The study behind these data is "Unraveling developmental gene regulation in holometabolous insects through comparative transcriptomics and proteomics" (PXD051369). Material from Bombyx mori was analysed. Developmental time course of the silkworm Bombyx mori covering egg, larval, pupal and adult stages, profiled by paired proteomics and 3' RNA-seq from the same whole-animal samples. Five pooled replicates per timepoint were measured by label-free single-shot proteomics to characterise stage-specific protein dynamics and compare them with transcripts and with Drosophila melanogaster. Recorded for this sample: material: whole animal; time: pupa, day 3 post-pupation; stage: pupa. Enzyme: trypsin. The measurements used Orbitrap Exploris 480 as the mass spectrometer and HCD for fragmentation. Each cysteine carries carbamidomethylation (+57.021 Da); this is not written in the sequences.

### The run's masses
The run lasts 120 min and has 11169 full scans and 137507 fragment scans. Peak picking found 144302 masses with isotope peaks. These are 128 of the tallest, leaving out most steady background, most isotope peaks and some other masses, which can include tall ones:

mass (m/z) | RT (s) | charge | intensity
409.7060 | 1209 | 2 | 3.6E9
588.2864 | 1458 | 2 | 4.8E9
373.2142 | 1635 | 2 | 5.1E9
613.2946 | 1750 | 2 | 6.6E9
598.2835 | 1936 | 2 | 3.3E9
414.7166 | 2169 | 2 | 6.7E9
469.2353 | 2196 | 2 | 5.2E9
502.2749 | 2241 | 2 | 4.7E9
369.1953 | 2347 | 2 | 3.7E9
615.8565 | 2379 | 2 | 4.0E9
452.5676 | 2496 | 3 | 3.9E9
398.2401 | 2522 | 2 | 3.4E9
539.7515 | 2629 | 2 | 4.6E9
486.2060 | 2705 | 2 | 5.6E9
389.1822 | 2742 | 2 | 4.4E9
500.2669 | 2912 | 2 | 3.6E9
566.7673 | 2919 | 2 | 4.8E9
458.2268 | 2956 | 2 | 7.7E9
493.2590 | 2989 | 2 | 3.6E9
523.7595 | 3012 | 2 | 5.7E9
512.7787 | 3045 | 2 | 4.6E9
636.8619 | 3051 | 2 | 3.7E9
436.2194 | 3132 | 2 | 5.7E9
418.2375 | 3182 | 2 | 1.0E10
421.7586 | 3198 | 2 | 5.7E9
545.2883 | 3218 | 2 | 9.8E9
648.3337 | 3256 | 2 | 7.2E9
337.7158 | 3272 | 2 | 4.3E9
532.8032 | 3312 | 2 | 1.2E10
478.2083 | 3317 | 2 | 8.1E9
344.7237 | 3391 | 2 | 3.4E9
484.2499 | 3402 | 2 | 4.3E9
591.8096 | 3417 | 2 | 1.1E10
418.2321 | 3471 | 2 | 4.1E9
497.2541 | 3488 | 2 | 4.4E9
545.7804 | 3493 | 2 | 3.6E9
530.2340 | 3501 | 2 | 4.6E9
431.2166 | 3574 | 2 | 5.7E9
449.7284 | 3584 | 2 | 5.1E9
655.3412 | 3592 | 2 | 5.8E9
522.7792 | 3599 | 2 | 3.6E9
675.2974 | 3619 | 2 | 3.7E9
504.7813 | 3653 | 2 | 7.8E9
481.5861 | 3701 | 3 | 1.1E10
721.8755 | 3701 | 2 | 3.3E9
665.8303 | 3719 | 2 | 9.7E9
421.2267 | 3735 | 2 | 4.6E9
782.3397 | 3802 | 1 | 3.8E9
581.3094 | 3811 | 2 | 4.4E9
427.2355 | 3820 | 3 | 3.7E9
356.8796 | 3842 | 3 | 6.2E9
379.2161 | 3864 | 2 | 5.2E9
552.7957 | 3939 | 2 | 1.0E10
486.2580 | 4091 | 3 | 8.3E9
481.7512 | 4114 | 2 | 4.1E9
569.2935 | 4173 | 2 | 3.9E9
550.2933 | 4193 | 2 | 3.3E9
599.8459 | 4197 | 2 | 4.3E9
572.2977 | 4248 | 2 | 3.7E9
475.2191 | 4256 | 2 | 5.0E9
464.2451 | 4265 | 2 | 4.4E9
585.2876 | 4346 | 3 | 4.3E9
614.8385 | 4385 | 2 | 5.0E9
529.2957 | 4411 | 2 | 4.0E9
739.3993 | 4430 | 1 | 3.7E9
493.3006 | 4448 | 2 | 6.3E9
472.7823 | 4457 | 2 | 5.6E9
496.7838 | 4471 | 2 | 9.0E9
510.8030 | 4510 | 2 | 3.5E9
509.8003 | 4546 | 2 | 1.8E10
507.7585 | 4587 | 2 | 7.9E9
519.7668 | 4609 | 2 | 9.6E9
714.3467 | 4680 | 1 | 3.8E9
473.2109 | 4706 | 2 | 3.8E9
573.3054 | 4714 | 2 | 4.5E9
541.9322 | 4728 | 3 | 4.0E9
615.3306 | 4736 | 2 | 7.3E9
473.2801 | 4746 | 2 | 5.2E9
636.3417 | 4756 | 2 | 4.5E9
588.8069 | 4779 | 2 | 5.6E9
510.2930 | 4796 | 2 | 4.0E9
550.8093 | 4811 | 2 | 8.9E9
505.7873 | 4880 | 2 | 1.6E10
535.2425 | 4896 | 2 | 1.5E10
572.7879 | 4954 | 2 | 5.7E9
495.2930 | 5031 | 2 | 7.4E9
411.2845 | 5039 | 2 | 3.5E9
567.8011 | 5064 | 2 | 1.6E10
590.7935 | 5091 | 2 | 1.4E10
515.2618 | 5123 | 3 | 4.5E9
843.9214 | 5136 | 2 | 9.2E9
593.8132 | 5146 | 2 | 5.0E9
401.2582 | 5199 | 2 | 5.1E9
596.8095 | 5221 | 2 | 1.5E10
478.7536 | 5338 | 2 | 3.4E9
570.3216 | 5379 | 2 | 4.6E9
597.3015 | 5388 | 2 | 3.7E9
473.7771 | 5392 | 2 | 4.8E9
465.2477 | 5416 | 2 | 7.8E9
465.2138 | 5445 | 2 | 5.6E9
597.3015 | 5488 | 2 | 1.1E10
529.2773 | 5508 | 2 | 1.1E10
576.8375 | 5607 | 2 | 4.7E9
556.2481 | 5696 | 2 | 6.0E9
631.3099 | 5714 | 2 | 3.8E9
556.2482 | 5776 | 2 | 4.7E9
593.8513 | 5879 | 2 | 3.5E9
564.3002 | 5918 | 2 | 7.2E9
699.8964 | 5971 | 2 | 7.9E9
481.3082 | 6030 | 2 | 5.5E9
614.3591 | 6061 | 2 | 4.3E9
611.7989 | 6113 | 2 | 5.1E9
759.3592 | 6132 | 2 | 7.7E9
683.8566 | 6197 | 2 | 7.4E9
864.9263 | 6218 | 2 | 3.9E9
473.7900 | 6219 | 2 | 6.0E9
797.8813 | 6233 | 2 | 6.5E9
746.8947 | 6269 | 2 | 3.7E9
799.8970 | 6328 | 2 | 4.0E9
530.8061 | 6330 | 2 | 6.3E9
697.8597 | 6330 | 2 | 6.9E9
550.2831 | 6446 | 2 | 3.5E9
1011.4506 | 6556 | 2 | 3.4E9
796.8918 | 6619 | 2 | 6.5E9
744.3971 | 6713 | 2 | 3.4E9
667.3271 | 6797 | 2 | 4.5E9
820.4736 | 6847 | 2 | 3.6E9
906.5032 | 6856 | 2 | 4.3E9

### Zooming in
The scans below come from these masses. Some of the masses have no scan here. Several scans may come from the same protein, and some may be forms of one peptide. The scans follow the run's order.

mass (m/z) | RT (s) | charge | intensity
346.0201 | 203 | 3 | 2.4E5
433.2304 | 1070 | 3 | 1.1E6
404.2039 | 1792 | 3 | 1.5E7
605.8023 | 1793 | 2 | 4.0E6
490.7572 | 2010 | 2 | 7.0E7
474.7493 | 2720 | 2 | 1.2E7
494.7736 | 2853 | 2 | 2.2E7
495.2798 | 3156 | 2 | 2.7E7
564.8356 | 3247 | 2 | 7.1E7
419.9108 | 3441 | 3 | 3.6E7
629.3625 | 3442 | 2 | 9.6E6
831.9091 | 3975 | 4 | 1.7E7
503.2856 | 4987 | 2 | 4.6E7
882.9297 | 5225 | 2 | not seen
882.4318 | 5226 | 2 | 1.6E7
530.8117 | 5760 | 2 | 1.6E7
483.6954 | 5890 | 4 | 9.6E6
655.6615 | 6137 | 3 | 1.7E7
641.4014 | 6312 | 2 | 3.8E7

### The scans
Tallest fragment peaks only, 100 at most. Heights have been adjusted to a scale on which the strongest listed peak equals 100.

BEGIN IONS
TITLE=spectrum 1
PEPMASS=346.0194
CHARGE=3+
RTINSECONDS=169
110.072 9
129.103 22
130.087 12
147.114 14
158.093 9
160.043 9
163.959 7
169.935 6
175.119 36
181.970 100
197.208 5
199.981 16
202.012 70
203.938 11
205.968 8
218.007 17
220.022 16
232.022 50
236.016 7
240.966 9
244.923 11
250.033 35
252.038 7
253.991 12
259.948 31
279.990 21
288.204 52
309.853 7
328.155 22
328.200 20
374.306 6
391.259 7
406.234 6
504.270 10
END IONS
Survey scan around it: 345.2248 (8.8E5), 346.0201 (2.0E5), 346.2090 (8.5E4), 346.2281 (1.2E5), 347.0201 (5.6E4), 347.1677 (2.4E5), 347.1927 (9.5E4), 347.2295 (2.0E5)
Annotation: nothing assigned
Call: unassigned

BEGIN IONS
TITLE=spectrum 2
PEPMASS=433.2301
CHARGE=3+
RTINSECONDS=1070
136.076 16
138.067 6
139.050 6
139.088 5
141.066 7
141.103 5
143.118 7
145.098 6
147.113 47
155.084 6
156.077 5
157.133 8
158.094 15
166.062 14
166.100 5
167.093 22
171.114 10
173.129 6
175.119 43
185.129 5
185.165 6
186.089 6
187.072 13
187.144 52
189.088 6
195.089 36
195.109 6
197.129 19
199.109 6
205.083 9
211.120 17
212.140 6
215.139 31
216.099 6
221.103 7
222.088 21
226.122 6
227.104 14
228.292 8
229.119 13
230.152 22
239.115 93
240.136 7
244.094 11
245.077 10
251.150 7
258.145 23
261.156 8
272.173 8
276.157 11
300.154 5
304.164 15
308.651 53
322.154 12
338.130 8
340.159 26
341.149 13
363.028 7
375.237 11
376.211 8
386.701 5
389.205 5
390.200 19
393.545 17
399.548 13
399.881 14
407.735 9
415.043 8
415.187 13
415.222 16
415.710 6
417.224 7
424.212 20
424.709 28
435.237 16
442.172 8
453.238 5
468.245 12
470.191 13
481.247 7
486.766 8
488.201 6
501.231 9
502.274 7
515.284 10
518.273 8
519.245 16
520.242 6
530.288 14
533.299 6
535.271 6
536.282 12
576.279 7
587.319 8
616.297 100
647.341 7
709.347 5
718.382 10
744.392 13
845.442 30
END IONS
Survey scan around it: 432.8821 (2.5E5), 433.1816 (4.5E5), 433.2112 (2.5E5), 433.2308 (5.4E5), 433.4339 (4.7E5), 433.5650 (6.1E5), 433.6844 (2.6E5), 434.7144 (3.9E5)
Annotation: 147.113 y1 | 276.157 y2 | 390.200 y3 | 519.245 y4 | 616.297 y5 | 308.651 y5++ | 744.392 y6 | 845.442 y7 | 530.288 y9++ | 399.548 y10+++ | 239.115 b2 | 340.159 b3 | 258.145 y2-H2O | 501.231 y4-H2O | 221.103 b2-H2O | 322.154 b3-H2O | 435.237 b4-H2O | 536.282 b5-H2O | 211.120 a2 | 341.149 internal-PEN | 470.191 internal-PENE | 399.881 y10+++ iso1
Call: THTITKPENEK, very strong

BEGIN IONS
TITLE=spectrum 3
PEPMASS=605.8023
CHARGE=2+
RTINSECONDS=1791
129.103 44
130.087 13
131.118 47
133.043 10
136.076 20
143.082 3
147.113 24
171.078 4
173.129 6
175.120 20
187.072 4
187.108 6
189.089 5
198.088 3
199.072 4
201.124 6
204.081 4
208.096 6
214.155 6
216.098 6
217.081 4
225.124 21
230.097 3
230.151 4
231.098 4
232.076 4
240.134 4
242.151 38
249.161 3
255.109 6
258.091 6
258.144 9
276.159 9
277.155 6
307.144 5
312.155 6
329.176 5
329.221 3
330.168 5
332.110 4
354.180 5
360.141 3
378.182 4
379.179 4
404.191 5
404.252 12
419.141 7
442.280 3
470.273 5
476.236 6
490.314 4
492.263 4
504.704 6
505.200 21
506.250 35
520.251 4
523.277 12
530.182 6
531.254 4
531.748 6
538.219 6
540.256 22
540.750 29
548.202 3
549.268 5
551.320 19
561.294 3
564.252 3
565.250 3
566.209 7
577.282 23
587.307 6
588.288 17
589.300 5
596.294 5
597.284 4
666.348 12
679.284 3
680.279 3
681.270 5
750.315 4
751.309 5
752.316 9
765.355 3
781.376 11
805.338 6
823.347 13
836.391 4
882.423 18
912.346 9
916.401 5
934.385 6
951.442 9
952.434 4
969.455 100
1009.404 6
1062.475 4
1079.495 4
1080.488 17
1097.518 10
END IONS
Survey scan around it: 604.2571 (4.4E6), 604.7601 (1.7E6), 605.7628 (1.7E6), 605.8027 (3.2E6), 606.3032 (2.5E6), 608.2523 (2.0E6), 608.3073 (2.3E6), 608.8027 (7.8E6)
Annotation: 147.113 y1 | 276.159 y2 | 404.252 y3 | 551.320 y4 | 666.348 y5 | 781.376 y6 | 882.423 y7 | 969.455 y8 | 1097.518 y9 | 242.151 b2 | 129.103 y1-H2O | 130.087 y1-NH3 | 258.144 y2-H2O | 951.442 y8-H2O | 952.434 y8-NH3 | 1079.495 y9-H2O | 1080.488 y9-NH3 | 540.256 y9-H2O++ | 540.750 y9-NH3++ | 225.124 b2-NH3 | 312.155 b3-NH3 | 214.155 a2 | 171.078 internal-ST-H2O | 189.089 internal-ST | 198.088 internal-QS-H2O | 199.072 internal-TD-H2O | 216.098 internal-QS | 217.081 internal-TD | 332.110 internal-TDD | 419.141 internal-STDD
Call: IQSTDDFKEK, very strong

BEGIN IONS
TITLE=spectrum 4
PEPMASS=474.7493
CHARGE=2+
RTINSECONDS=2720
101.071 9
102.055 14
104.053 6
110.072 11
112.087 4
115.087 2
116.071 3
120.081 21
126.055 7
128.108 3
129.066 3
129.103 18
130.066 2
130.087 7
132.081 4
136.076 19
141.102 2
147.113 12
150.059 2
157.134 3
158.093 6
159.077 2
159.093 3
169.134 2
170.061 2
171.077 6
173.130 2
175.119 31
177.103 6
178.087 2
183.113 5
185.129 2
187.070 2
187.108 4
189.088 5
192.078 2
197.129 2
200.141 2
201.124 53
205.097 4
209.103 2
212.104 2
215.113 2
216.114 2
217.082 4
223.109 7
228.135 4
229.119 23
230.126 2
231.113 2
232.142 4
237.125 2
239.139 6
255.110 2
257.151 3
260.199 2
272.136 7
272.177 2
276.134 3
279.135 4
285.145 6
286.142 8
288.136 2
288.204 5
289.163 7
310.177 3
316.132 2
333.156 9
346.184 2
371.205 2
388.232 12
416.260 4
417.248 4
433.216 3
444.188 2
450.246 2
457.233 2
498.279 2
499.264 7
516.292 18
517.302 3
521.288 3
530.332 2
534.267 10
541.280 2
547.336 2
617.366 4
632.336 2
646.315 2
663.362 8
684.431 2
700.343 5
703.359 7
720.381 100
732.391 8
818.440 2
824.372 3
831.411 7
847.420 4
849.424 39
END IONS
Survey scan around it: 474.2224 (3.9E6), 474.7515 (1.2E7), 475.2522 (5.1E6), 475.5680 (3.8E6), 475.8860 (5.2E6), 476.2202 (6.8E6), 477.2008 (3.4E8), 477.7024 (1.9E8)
Annotation: 175.119 y1 | 289.163 y2 | 388.232 y3 | 516.292 y4 | 663.362 y5 | 720.381 y6 | 849.424 y7 | 229.119 b2 | 286.142 b3 | 158.093 y1-NH3 | 272.136 y2-NH3 | 371.205 y3-NH3 | 498.279 y4-H2O | 499.264 y4-NH3 | 703.359 y6-NH3 | 831.411 y7-H2O | 201.124 a2 | 159.077 internal-EG-CO | 177.103 internal-GF-CO | 187.070 internal-EG | 200.141 internal-QV-CO | 205.097 internal-GF | 228.135 internal-QV | 276.134 internal-FQ | 333.156 internal-GFQ | 101.071 immonium Q | 102.055 immonium E | 112.087 immonium R-NH3 | 120.081 immonium F
Call: VEGFQVNR, very strong

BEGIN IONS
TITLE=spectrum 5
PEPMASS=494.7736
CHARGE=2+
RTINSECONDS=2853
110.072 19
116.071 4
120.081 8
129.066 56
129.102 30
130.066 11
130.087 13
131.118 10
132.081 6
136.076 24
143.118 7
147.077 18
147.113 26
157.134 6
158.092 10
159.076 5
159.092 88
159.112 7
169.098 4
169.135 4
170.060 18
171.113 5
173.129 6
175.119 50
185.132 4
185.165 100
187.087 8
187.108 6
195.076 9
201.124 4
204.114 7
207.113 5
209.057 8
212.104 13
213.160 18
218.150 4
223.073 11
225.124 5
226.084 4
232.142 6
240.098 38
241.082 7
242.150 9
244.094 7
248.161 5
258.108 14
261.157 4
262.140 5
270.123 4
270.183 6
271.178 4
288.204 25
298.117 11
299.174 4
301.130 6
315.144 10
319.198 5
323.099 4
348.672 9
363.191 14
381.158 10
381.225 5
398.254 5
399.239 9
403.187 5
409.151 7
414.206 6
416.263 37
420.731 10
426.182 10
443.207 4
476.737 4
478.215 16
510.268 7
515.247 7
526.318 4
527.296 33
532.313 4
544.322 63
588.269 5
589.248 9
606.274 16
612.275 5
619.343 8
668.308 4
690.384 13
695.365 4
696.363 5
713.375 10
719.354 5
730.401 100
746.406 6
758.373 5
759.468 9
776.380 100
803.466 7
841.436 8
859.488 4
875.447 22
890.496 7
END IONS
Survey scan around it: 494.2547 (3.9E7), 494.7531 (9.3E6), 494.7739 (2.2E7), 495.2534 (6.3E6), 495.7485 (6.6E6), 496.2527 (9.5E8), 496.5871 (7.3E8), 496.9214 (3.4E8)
Annotation: 147.113 y1 | 262.140 y2 | 363.191 y3 | 478.215 y4 | 606.274 y5 | 719.354 y6 | 776.380 y7 | 875.447 y8 | 213.160 b2 | 270.183 b3 | 129.102 y1-H2O | 130.087 y1-NH3 | 588.269 y5-H2O | 589.248 y5-NH3 | 758.373 y7-H2O | 185.165 a2 | 299.174 internal-GLQ
Call: LVGLQDTDK, strong

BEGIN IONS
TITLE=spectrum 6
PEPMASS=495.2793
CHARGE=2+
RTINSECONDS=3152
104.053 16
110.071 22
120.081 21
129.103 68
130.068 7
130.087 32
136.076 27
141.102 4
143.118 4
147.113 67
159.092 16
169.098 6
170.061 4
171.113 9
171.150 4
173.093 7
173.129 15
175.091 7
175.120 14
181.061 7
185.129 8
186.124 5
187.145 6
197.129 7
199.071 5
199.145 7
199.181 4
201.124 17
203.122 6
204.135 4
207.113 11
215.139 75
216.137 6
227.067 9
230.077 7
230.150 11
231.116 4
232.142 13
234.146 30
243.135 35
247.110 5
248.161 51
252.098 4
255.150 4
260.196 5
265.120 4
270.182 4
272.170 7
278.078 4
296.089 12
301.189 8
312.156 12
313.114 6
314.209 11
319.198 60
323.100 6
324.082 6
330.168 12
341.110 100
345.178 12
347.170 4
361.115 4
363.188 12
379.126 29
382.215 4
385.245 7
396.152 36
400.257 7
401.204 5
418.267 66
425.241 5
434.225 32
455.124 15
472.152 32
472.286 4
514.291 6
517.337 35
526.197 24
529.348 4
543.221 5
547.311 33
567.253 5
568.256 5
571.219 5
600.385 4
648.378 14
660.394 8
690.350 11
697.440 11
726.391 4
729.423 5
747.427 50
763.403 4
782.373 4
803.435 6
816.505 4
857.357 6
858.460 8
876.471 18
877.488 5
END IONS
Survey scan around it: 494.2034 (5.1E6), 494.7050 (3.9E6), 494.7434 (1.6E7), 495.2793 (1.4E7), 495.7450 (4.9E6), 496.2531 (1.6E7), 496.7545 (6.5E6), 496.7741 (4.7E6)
Annotation: 147.113 y1 | 234.146 y2 | 363.188 y3 | 434.225 y4 | 547.311 y5 | 660.394 y6 | 747.427 y7 | 876.471 y8 | 243.135 b2 | 330.168 b3 | 129.103 y1-H2O | 130.087 y1-NH3 | 216.137 y2-H2O | 345.178 y3-H2O | 729.423 y7-H2O | 858.460 y8-H2O | 312.156 b3-H2O | 425.241 b4-H2O | 215.139 a2 | 314.209 internal-SII | 385.245 internal-SIIA | 401.204 internal-IAES
Call: LESIIAESK, very strong

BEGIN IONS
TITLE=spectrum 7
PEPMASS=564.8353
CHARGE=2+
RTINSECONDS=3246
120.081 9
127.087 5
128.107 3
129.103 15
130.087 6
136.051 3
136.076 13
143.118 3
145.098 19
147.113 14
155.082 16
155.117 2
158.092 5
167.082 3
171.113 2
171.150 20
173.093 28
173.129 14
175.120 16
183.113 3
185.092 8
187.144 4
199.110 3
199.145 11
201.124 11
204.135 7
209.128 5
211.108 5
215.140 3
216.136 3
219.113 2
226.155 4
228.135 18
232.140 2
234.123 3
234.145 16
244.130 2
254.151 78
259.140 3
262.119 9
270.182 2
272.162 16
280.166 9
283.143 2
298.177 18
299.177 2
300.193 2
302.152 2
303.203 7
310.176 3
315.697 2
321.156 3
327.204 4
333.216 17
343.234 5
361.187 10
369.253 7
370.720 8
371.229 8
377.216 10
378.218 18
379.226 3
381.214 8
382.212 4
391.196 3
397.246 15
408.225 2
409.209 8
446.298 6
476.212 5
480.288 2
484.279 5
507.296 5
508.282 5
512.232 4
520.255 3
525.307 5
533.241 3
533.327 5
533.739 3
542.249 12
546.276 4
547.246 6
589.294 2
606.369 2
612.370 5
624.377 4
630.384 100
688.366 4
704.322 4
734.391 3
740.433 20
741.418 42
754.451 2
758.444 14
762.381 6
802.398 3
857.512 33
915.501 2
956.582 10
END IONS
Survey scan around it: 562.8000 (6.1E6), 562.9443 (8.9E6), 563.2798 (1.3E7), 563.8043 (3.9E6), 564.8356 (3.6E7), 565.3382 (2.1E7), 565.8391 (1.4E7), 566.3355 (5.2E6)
Annotation: 147.113 y1 | 234.145 y2 | 333.216 y3 | 446.298 y4 | 533.327 y5 | 630.384 y6 | 315.697 y6++ | 758.444 y7 | 857.512 y8 | 956.582 y9 | 173.093 b2 | 272.162 b3 | 371.229 b4 | 129.103 y1-H2O | 130.087 y1-NH3 | 216.136 y2-H2O | 612.370 y6-H2O | 740.433 y7-H2O | 741.418 y7-NH3 | 370.720 y7-H2O++ | 155.082 b2-H2O | 254.151 b3-H2O | 145.098 a2 | 343.234 a4 | 167.082 internal-PS-H2O | 171.150 internal-VV-CO | 173.129 internal-TV-CO | 183.113 internal-TV-H2O | 185.092 internal-PS | 199.145 internal-VV | 201.124 internal-TV | 228.135 internal-VQ | 280.166 internal-PSI-H2O | 298.177 internal-PSI | 300.193 internal-TVV | 327.204 internal-VVQ | 397.246 internal-PSIV | 484.279 internal-PSIVS
Call: ATVVQPSIVSK, very strong

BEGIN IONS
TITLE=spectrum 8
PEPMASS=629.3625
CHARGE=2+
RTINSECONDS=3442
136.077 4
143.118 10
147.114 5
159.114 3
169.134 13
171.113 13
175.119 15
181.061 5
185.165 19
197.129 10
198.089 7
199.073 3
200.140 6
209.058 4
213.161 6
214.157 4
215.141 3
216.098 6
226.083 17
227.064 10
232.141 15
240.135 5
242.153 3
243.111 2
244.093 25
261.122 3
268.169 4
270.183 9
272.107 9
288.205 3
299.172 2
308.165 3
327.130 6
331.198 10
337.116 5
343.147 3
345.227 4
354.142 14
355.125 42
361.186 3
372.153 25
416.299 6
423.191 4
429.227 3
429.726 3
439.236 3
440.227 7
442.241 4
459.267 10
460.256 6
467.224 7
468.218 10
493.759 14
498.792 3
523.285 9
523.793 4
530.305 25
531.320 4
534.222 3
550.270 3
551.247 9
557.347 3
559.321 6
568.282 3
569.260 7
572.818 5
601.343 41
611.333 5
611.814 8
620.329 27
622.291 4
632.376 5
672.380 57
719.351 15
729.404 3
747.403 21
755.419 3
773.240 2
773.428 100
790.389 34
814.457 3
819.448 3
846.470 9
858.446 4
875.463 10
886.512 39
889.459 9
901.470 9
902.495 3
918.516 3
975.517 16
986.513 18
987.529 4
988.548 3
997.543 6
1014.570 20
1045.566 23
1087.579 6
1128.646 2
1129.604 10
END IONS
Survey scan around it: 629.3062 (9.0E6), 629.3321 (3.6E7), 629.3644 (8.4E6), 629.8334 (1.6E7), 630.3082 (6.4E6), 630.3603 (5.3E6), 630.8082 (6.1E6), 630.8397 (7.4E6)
Against scan 5, the neutral mass is about 269.18 Da heavier. The peaks in common include that scan's b2 and b3. Moved by the same mass: scan 5's y1 to 416.299 (y3 here), y2 to 531.320 (y4 here), y3 to 632.376 (y5 here), y4 to 747.403 (y6 here), y5 to 875.463 (y7 here).
Annotation: 175.119 y1 | 288.205 y2 | 416.299 y3 | 531.320 y4 | 632.376 y5 | 747.403 y6 | 875.463 y7 | 988.548 y8 | 1045.566 y9 | 523.285 y9++ | 572.818 y10++ | 213.161 b2 | 270.183 b3 | 858.446 y7-NH3 | 429.227 y7-H2O++ | 429.726 y7-NH3++ | 185.165 a2
Call: LVGLQDTDKLR, strong
Probable co-eluting peptide: QDQLTAAANLGR/2 at m/z 629.33, with 232.141 y2 | 244.093 b2 | 345.227 y3 | 372.153 b3 | 459.267 y4 | 530.305 y5 | 601.343 y6 | 672.380 y7 | 773.428 y8 | 886.512 y9 | 1014.570 y10 | 1129.604 y11

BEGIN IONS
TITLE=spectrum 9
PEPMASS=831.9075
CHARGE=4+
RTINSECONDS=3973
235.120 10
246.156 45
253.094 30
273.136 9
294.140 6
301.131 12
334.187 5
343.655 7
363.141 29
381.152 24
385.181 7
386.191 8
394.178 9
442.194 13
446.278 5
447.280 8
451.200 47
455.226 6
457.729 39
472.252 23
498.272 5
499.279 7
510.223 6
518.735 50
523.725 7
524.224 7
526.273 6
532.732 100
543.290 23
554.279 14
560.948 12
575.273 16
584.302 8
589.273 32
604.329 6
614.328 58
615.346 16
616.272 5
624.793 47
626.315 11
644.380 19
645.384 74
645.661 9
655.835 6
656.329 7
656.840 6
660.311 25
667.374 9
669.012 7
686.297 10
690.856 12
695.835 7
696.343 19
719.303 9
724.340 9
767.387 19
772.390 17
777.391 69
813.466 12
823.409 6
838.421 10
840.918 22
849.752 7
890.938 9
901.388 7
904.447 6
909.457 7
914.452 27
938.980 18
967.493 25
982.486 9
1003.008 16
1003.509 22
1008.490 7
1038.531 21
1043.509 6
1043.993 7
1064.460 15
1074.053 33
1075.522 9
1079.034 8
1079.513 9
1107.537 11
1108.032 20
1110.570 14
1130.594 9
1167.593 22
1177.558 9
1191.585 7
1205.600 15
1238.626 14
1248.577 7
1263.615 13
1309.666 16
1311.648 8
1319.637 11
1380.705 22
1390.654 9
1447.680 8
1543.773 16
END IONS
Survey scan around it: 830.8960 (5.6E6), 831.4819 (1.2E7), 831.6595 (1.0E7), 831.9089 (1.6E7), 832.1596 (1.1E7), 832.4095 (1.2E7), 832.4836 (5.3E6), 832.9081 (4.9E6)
Annotation: 246.156 y2 | 472.252 y4 | 543.290 y5 | 614.328 y6 | 777.391 y7 | 914.452 y8 | 457.729 y8++ | 1110.570 y10 | 1167.593 y11 | 584.302 y11++ | 1238.626 y12 | 1309.666 y13 | 1380.705 y14 | 690.856 y14++ | 1543.773 y15 | 772.390 y15++ | 840.918 y16++ | 560.948 y16+++ | 938.980 y18++ | 626.315 y18+++ | 967.493 y19++ | 1003.008 y20++ | 669.012 y20+++ | 1038.531 y21++ | 1074.053 y22++ | 1130.594 y23++ | 253.094 b2 | 381.152 b3 | 686.297 b6 | 343.655 b6++ | 394.178 b7++ | 901.388 b8 | 451.200 b8++ | 1064.460 b9 | 532.732 b9++ | 589.273 b10++ | 1248.577 b11 | 624.793 b11++ | 660.311 b12++ | 1390.654 b13 | 695.835 b13++ | 1447.680 b14 | 724.340 b14++ | 890.938 b17++ | 1043.509 b20++ | 1079.034 b21++ | 1107.537 b22++ | 1205.600 b24++ | 849.752 b25+++ | 455.226 y4-NH3 | 363.141 b3-H2O | 442.194 b8-H2O++ | 523.725 b9-H2O++ | 524.224 b9-NH3++ | 616.272 b11-NH3++ | 235.120 internal-PH | 273.136 internal-HY-CO | 301.131 internal-HY | 334.187 internal-PVH | 1003.509 y20++ iso1 | 1108.032 b22++ iso1
Call: HDQPHATNYIAAAGPVHYAAAGPVHYAAPEAR isolated at M+1, very strong

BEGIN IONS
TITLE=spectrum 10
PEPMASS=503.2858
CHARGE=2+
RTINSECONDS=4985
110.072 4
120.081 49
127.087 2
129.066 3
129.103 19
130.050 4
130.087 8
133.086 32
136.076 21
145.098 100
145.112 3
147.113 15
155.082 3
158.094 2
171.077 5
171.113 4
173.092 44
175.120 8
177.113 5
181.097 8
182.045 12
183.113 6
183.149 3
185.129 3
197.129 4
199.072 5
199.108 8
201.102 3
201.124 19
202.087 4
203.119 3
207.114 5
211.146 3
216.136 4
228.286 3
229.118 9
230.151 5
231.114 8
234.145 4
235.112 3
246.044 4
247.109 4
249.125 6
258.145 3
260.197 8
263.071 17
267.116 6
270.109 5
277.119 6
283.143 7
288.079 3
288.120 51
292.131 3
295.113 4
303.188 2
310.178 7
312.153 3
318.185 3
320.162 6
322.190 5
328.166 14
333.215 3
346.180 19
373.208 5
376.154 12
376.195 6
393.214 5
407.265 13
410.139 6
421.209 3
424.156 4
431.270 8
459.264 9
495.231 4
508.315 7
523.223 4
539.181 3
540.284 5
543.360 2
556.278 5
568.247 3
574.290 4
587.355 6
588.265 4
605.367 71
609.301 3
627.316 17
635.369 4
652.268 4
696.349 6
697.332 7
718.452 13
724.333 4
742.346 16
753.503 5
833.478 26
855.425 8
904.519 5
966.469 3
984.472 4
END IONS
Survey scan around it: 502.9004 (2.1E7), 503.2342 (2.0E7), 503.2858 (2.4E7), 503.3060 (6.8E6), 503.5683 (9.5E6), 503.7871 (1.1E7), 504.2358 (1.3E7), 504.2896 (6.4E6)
Annotation: 147.113 y1 | 260.197 y2 | 407.265 y3 | 508.315 y4 | 605.367 y5 | 303.188 y5++ | 718.452 y6 | 833.478 y7 | 904.519 y8 | 173.092 b2 | 288.120 b3 | 129.103 y1-H2O | 130.087 y1-NH3 | 587.355 y5-H2O | 155.082 b2-H2O | 270.109 b3-H2O | 145.098 a2 | 171.113 internal-PT-CO | 181.097 internal-PT-H2O | 183.149 internal-IP-CO | 199.108 internal-PT | 201.124 internal-DI-CO | 211.146 internal-IP | 229.118 internal-DI | 231.114 internal-TF-H2O | 249.125 internal-TF | 328.166 internal-PTF-H2O | 346.180 internal-PTF | 459.264 internal-IPTF | 120.081 immonium F
Call: TADIPTFLK, very strong

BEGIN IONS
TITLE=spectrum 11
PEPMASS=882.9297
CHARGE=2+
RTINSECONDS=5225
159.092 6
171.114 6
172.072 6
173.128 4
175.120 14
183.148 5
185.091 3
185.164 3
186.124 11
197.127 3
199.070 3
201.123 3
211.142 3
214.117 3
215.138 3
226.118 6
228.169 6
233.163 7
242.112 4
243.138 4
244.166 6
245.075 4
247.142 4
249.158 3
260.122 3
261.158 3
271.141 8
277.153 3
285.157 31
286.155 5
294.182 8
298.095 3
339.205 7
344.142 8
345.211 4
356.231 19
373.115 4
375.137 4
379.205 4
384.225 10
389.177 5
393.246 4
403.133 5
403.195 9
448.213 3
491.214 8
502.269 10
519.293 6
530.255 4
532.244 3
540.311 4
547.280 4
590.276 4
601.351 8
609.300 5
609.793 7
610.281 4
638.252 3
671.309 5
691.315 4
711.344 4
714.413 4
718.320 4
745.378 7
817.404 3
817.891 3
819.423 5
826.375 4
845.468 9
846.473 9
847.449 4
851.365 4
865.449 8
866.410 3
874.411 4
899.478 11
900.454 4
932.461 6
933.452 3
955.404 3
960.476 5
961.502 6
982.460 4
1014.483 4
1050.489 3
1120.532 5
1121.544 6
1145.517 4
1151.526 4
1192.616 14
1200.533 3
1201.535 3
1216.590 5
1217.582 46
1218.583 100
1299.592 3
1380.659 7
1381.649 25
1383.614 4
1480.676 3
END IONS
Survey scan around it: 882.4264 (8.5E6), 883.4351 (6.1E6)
Annotation: 175.120 y1 | 601.351 y6 | 845.468 y8 | 1120.532 y10 | 1217.582 y11 | 609.300 y11++ | 1380.659 y12 | 171.114 b2 | 285.157 b3 | 384.225 b4 | 547.280 b5 | 530.255 b5-NH3 | 1145.517 b10-H2O | 356.231 a4 | 519.293 a5 | 271.141 internal-GNV | 846.473 y8 iso1 | 1121.544 y10 iso1 | 1218.583 y11 iso1
Call: LGNVYPCDMIGGQIAR isolated at M+1, strong

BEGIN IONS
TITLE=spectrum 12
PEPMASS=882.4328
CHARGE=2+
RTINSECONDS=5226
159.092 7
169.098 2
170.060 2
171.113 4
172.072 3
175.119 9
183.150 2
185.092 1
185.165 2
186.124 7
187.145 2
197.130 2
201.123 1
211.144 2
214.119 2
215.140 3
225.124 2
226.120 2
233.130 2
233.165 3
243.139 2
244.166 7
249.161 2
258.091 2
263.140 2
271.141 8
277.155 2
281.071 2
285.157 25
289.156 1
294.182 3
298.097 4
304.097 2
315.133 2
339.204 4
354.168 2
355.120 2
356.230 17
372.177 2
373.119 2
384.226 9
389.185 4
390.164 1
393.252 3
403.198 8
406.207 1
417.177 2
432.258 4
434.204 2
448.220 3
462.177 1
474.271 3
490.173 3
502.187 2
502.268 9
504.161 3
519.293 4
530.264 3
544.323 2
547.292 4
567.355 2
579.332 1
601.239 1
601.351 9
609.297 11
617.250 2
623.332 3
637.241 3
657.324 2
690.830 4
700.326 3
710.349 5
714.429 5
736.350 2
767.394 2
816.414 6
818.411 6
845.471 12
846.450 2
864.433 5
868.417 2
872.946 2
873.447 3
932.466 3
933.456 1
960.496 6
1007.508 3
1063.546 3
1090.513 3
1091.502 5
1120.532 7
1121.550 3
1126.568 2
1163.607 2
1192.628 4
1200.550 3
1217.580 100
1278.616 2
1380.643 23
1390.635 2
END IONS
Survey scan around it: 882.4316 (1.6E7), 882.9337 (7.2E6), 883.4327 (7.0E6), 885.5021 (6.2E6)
Annotation: 175.119 y1 | 544.323 y5 | 601.351 y6 | 714.429 y7 | 845.471 y8 | 960.496 y9 | 1120.532 y10 | 1217.580 y11 | 609.297 y11++ | 1380.643 y12 | 690.830 y12++ | 171.113 b2 | 285.157 b3 | 384.226 b4 | 547.292 b5 | 1200.550 y11-NH3 | 530.264 b5-NH3 | 356.230 a4 | 519.293 a5 | 172.072 internal-GN | 186.124 internal-NV-CO | 214.119 internal-NV | 258.091 internal-PC | 263.140 internal-VY | 271.141 internal-GNV | 373.119 internal-PCD | 434.204 internal-GNVY | 504.161 internal-PCDM
Call: LGNVYPCDMIGGQIAR, very strong

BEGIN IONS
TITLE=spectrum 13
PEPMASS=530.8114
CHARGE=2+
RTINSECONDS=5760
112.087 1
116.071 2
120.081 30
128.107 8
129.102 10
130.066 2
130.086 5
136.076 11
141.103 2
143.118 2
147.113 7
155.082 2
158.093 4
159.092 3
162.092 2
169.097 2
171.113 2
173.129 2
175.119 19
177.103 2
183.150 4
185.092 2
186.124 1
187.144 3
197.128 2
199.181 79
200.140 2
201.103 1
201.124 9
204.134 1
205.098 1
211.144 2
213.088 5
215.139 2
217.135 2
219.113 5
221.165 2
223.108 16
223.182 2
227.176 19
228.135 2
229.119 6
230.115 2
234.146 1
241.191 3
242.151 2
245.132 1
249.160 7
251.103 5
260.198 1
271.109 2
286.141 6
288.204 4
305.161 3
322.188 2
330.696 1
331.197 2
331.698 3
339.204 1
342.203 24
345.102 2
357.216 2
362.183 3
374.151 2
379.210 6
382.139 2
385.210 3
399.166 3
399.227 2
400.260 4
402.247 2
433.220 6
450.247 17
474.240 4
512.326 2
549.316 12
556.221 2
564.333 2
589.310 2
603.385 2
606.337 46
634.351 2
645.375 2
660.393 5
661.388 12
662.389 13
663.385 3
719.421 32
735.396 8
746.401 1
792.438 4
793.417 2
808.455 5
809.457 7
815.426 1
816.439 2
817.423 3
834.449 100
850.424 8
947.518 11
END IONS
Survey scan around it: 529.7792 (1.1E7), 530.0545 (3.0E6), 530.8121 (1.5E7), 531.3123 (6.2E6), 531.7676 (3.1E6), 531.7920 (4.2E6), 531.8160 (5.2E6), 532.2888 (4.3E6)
Annotation: 175.119 y1 | 322.188 y2 | 379.210 y3 | 450.247 y4 | 549.316 y5 | 606.337 y6 | 719.421 y7 | 834.449 y8 | 227.176 b2 | 342.203 b3 | 158.093 y1-NH3 | 305.161 y2-NH3 | 362.183 y3-NH3 | 433.220 y4-NH3 | 589.310 y6-NH3 | 816.439 y8-H2O | 817.423 y8-NH3 | 199.181 a2 | 143.118 internal-LG-CO | 171.113 internal-LG | 177.103 internal-GF-CO | 201.124 internal-ID-CO | 205.098 internal-GF | 228.135 internal-GVA | 229.119 internal-ID | 286.141 internal-DLG | 385.210 internal-DLGV | 399.227 internal-IDLG | 112.087 immonium R-NH3 | 120.081 immonium F
Call: LIDLGVAGFR, very strong

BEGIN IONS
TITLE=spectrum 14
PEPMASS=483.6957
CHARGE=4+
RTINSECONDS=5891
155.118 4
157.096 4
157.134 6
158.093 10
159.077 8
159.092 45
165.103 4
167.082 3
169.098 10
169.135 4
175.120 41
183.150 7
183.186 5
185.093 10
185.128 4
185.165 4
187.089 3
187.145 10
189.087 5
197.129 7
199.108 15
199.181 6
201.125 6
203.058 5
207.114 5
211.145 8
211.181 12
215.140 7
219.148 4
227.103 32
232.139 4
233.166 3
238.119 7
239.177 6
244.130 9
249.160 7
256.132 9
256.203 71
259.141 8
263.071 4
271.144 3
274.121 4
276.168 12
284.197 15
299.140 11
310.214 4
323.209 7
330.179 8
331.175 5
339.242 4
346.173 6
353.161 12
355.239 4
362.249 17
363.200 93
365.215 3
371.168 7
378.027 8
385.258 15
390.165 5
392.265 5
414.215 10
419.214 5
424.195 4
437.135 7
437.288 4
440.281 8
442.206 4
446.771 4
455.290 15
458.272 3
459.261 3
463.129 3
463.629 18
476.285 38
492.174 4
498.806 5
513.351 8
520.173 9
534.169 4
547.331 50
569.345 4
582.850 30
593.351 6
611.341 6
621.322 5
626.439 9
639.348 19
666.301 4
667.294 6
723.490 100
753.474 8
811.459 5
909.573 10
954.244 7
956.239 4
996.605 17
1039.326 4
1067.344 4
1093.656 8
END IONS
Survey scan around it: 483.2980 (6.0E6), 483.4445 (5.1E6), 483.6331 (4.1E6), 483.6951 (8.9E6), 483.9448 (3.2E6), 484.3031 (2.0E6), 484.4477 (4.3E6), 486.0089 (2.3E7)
Annotation: nothing assigned
Call: no peptide assigned

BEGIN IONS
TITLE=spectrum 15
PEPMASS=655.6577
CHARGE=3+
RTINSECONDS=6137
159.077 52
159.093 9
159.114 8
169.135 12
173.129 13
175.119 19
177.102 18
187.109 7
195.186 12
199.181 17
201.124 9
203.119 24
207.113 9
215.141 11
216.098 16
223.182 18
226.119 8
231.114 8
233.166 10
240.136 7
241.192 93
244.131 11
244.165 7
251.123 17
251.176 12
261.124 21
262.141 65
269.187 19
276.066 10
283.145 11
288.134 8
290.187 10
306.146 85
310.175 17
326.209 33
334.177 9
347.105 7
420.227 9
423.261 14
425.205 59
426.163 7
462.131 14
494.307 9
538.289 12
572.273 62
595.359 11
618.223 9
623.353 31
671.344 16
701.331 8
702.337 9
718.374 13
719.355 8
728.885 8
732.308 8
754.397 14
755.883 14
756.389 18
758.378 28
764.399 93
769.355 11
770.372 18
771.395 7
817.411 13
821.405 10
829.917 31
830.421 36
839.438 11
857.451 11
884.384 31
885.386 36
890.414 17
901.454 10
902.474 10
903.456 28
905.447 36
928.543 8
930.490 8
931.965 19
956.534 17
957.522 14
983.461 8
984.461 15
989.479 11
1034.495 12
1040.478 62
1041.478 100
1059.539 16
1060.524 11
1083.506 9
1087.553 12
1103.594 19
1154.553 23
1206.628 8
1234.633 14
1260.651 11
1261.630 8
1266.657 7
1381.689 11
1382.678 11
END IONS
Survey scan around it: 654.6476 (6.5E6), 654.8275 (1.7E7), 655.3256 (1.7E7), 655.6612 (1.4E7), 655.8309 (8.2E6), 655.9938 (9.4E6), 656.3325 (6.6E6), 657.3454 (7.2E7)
Annotation: 175.119 y1 | 283.145 y4++ | 702.337 y5 | 890.414 y7 | 989.479 y8 | 1260.651 y11 | 728.885 y13++ | 216.098 b2 | 671.344 y12-H2O++ | 159.093 immonium W
Call: NTEYPVGTLVMGHFGWR isolated at M+1, weak

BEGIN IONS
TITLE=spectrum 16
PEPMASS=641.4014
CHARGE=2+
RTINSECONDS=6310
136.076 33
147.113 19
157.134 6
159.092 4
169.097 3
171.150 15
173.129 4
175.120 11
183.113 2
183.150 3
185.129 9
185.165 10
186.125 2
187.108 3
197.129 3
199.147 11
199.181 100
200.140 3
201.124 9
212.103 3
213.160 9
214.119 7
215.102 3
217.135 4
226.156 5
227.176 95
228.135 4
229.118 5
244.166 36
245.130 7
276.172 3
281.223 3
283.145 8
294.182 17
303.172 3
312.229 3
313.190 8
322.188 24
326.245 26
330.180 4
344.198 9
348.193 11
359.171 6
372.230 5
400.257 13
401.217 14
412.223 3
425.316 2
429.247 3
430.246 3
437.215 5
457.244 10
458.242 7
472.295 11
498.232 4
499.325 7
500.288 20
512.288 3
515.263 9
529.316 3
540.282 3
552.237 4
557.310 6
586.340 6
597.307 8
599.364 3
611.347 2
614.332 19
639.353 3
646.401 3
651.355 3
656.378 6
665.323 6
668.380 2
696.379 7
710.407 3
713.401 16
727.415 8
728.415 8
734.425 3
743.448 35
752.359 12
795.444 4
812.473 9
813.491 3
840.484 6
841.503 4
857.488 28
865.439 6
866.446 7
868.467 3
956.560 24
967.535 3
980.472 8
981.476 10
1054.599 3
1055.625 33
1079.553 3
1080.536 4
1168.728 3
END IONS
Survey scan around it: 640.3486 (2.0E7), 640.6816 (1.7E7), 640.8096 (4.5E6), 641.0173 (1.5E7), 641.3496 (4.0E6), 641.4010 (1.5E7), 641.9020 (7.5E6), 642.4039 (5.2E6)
Annotation: 147.113 y1 | 244.166 y2 | 400.257 y4 | 499.325 y5 | 646.401 y6 | 743.448 y7 | 372.230 y7++ | 857.488 y8 | 429.247 y8++ | 956.560 y9 | 1055.625 y10 | 227.176 b2 | 326.245 b3 | 425.316 b4 | 226.156 y2-H2O | 199.181 a2 | 185.165 internal-IV-CO | 186.125 internal-VN-CO | 197.129 internal-VP | 212.103 internal-NP | 213.160 internal-IV | 214.119 internal-VN | 217.135 internal-PF-CO | 245.130 internal-PF | 312.229 internal-IVV | 313.190 internal-VVN | 344.198 internal-PFV | 359.171 internal-NPF | 401.217 internal-PFVG | 458.242 internal-VNPF | 500.288 internal-PFVGV
Call: IIVVNPFVGVPK, very strong

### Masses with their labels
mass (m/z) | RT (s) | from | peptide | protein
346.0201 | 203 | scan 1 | not assigned | -
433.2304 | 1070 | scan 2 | THTITKPENEK | Prostaglandin reductase 1 (A0A8R1WKI9)
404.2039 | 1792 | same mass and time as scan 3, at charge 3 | IQSTDDFKEK | Mitochondrial thioredoxin 2 (Q2F5J9)
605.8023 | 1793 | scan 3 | IQSTDDFKEK | Mitochondrial thioredoxin 2 (Q2F5J9)
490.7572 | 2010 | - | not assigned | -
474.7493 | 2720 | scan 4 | VEGFQVNR | Prostaglandin reductase 1 (A0A8R1WKI9)
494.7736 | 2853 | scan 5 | LVGLQDTDK | Mitochondrial thioredoxin 2 (Q2F5J9)
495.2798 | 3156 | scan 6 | LESIIAESK | Mitochondrial thioredoxin 2 (Q2F5J9)
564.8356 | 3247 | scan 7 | ATVVQPSIVSK | Prostaglandin reductase 1 (A0A8R1WKI9)
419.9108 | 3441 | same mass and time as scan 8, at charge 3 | LVGLQDTDKLR | Mitochondrial thioredoxin 2 (Q2F5J9)
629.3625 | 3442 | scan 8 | LVGLQDTDKLR | Mitochondrial thioredoxin 2 (Q2F5J9)
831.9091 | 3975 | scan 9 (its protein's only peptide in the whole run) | HDQPHATNYIAAAGPVHYAAAGPVHYAAPEAR isolated at M+1 | BmorCPR105 (rests on one peptide)
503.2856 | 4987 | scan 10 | TADIPTFLK | Prostaglandin reductase 1 (A0A8R1WKI9)
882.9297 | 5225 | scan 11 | LGNVYPCDMIGGQIAR isolated at M+1 | Prostaglandin reductase 1 (A0A8R1WKI9)
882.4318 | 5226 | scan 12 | LGNVYPCDMIGGQIAR | Prostaglandin reductase 1 (A0A8R1WKI9)
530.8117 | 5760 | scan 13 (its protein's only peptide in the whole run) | LIDLGVAGFR | Alpha-amylase (A0A8R2DPY8) (rests on one peptide)
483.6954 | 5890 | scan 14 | not assigned | -
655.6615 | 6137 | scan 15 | NTEYPVGTLVMGHFGWR isolated at M+1 (uncertain) | Prostaglandin reductase 1 (A0A8R1WKI9), if the peptide is right
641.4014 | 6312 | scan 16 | IIVVNPFVGVPK | Prostaglandin reductase 1 (A0A8R1WKI9)

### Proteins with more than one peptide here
- Scans 2, 4, 7, 10, 11, 12 and 16: 6 peptides of Prostaglandin reductase 1 (101737085, A0A8R1WKI9). These scans cover residues 7-18, 54-69, 92-102, 202-210, 261-271 and 275-282 of its 337 residues. Scan 15 may belong here too.
- Scans 3, 5, 6 and 8: 4 peptides of Mitochondrial thioredoxin 2 (692981, Q2F5J9). These scans cover residues 38-47, 74-82 and 122-132 of its 149 residues.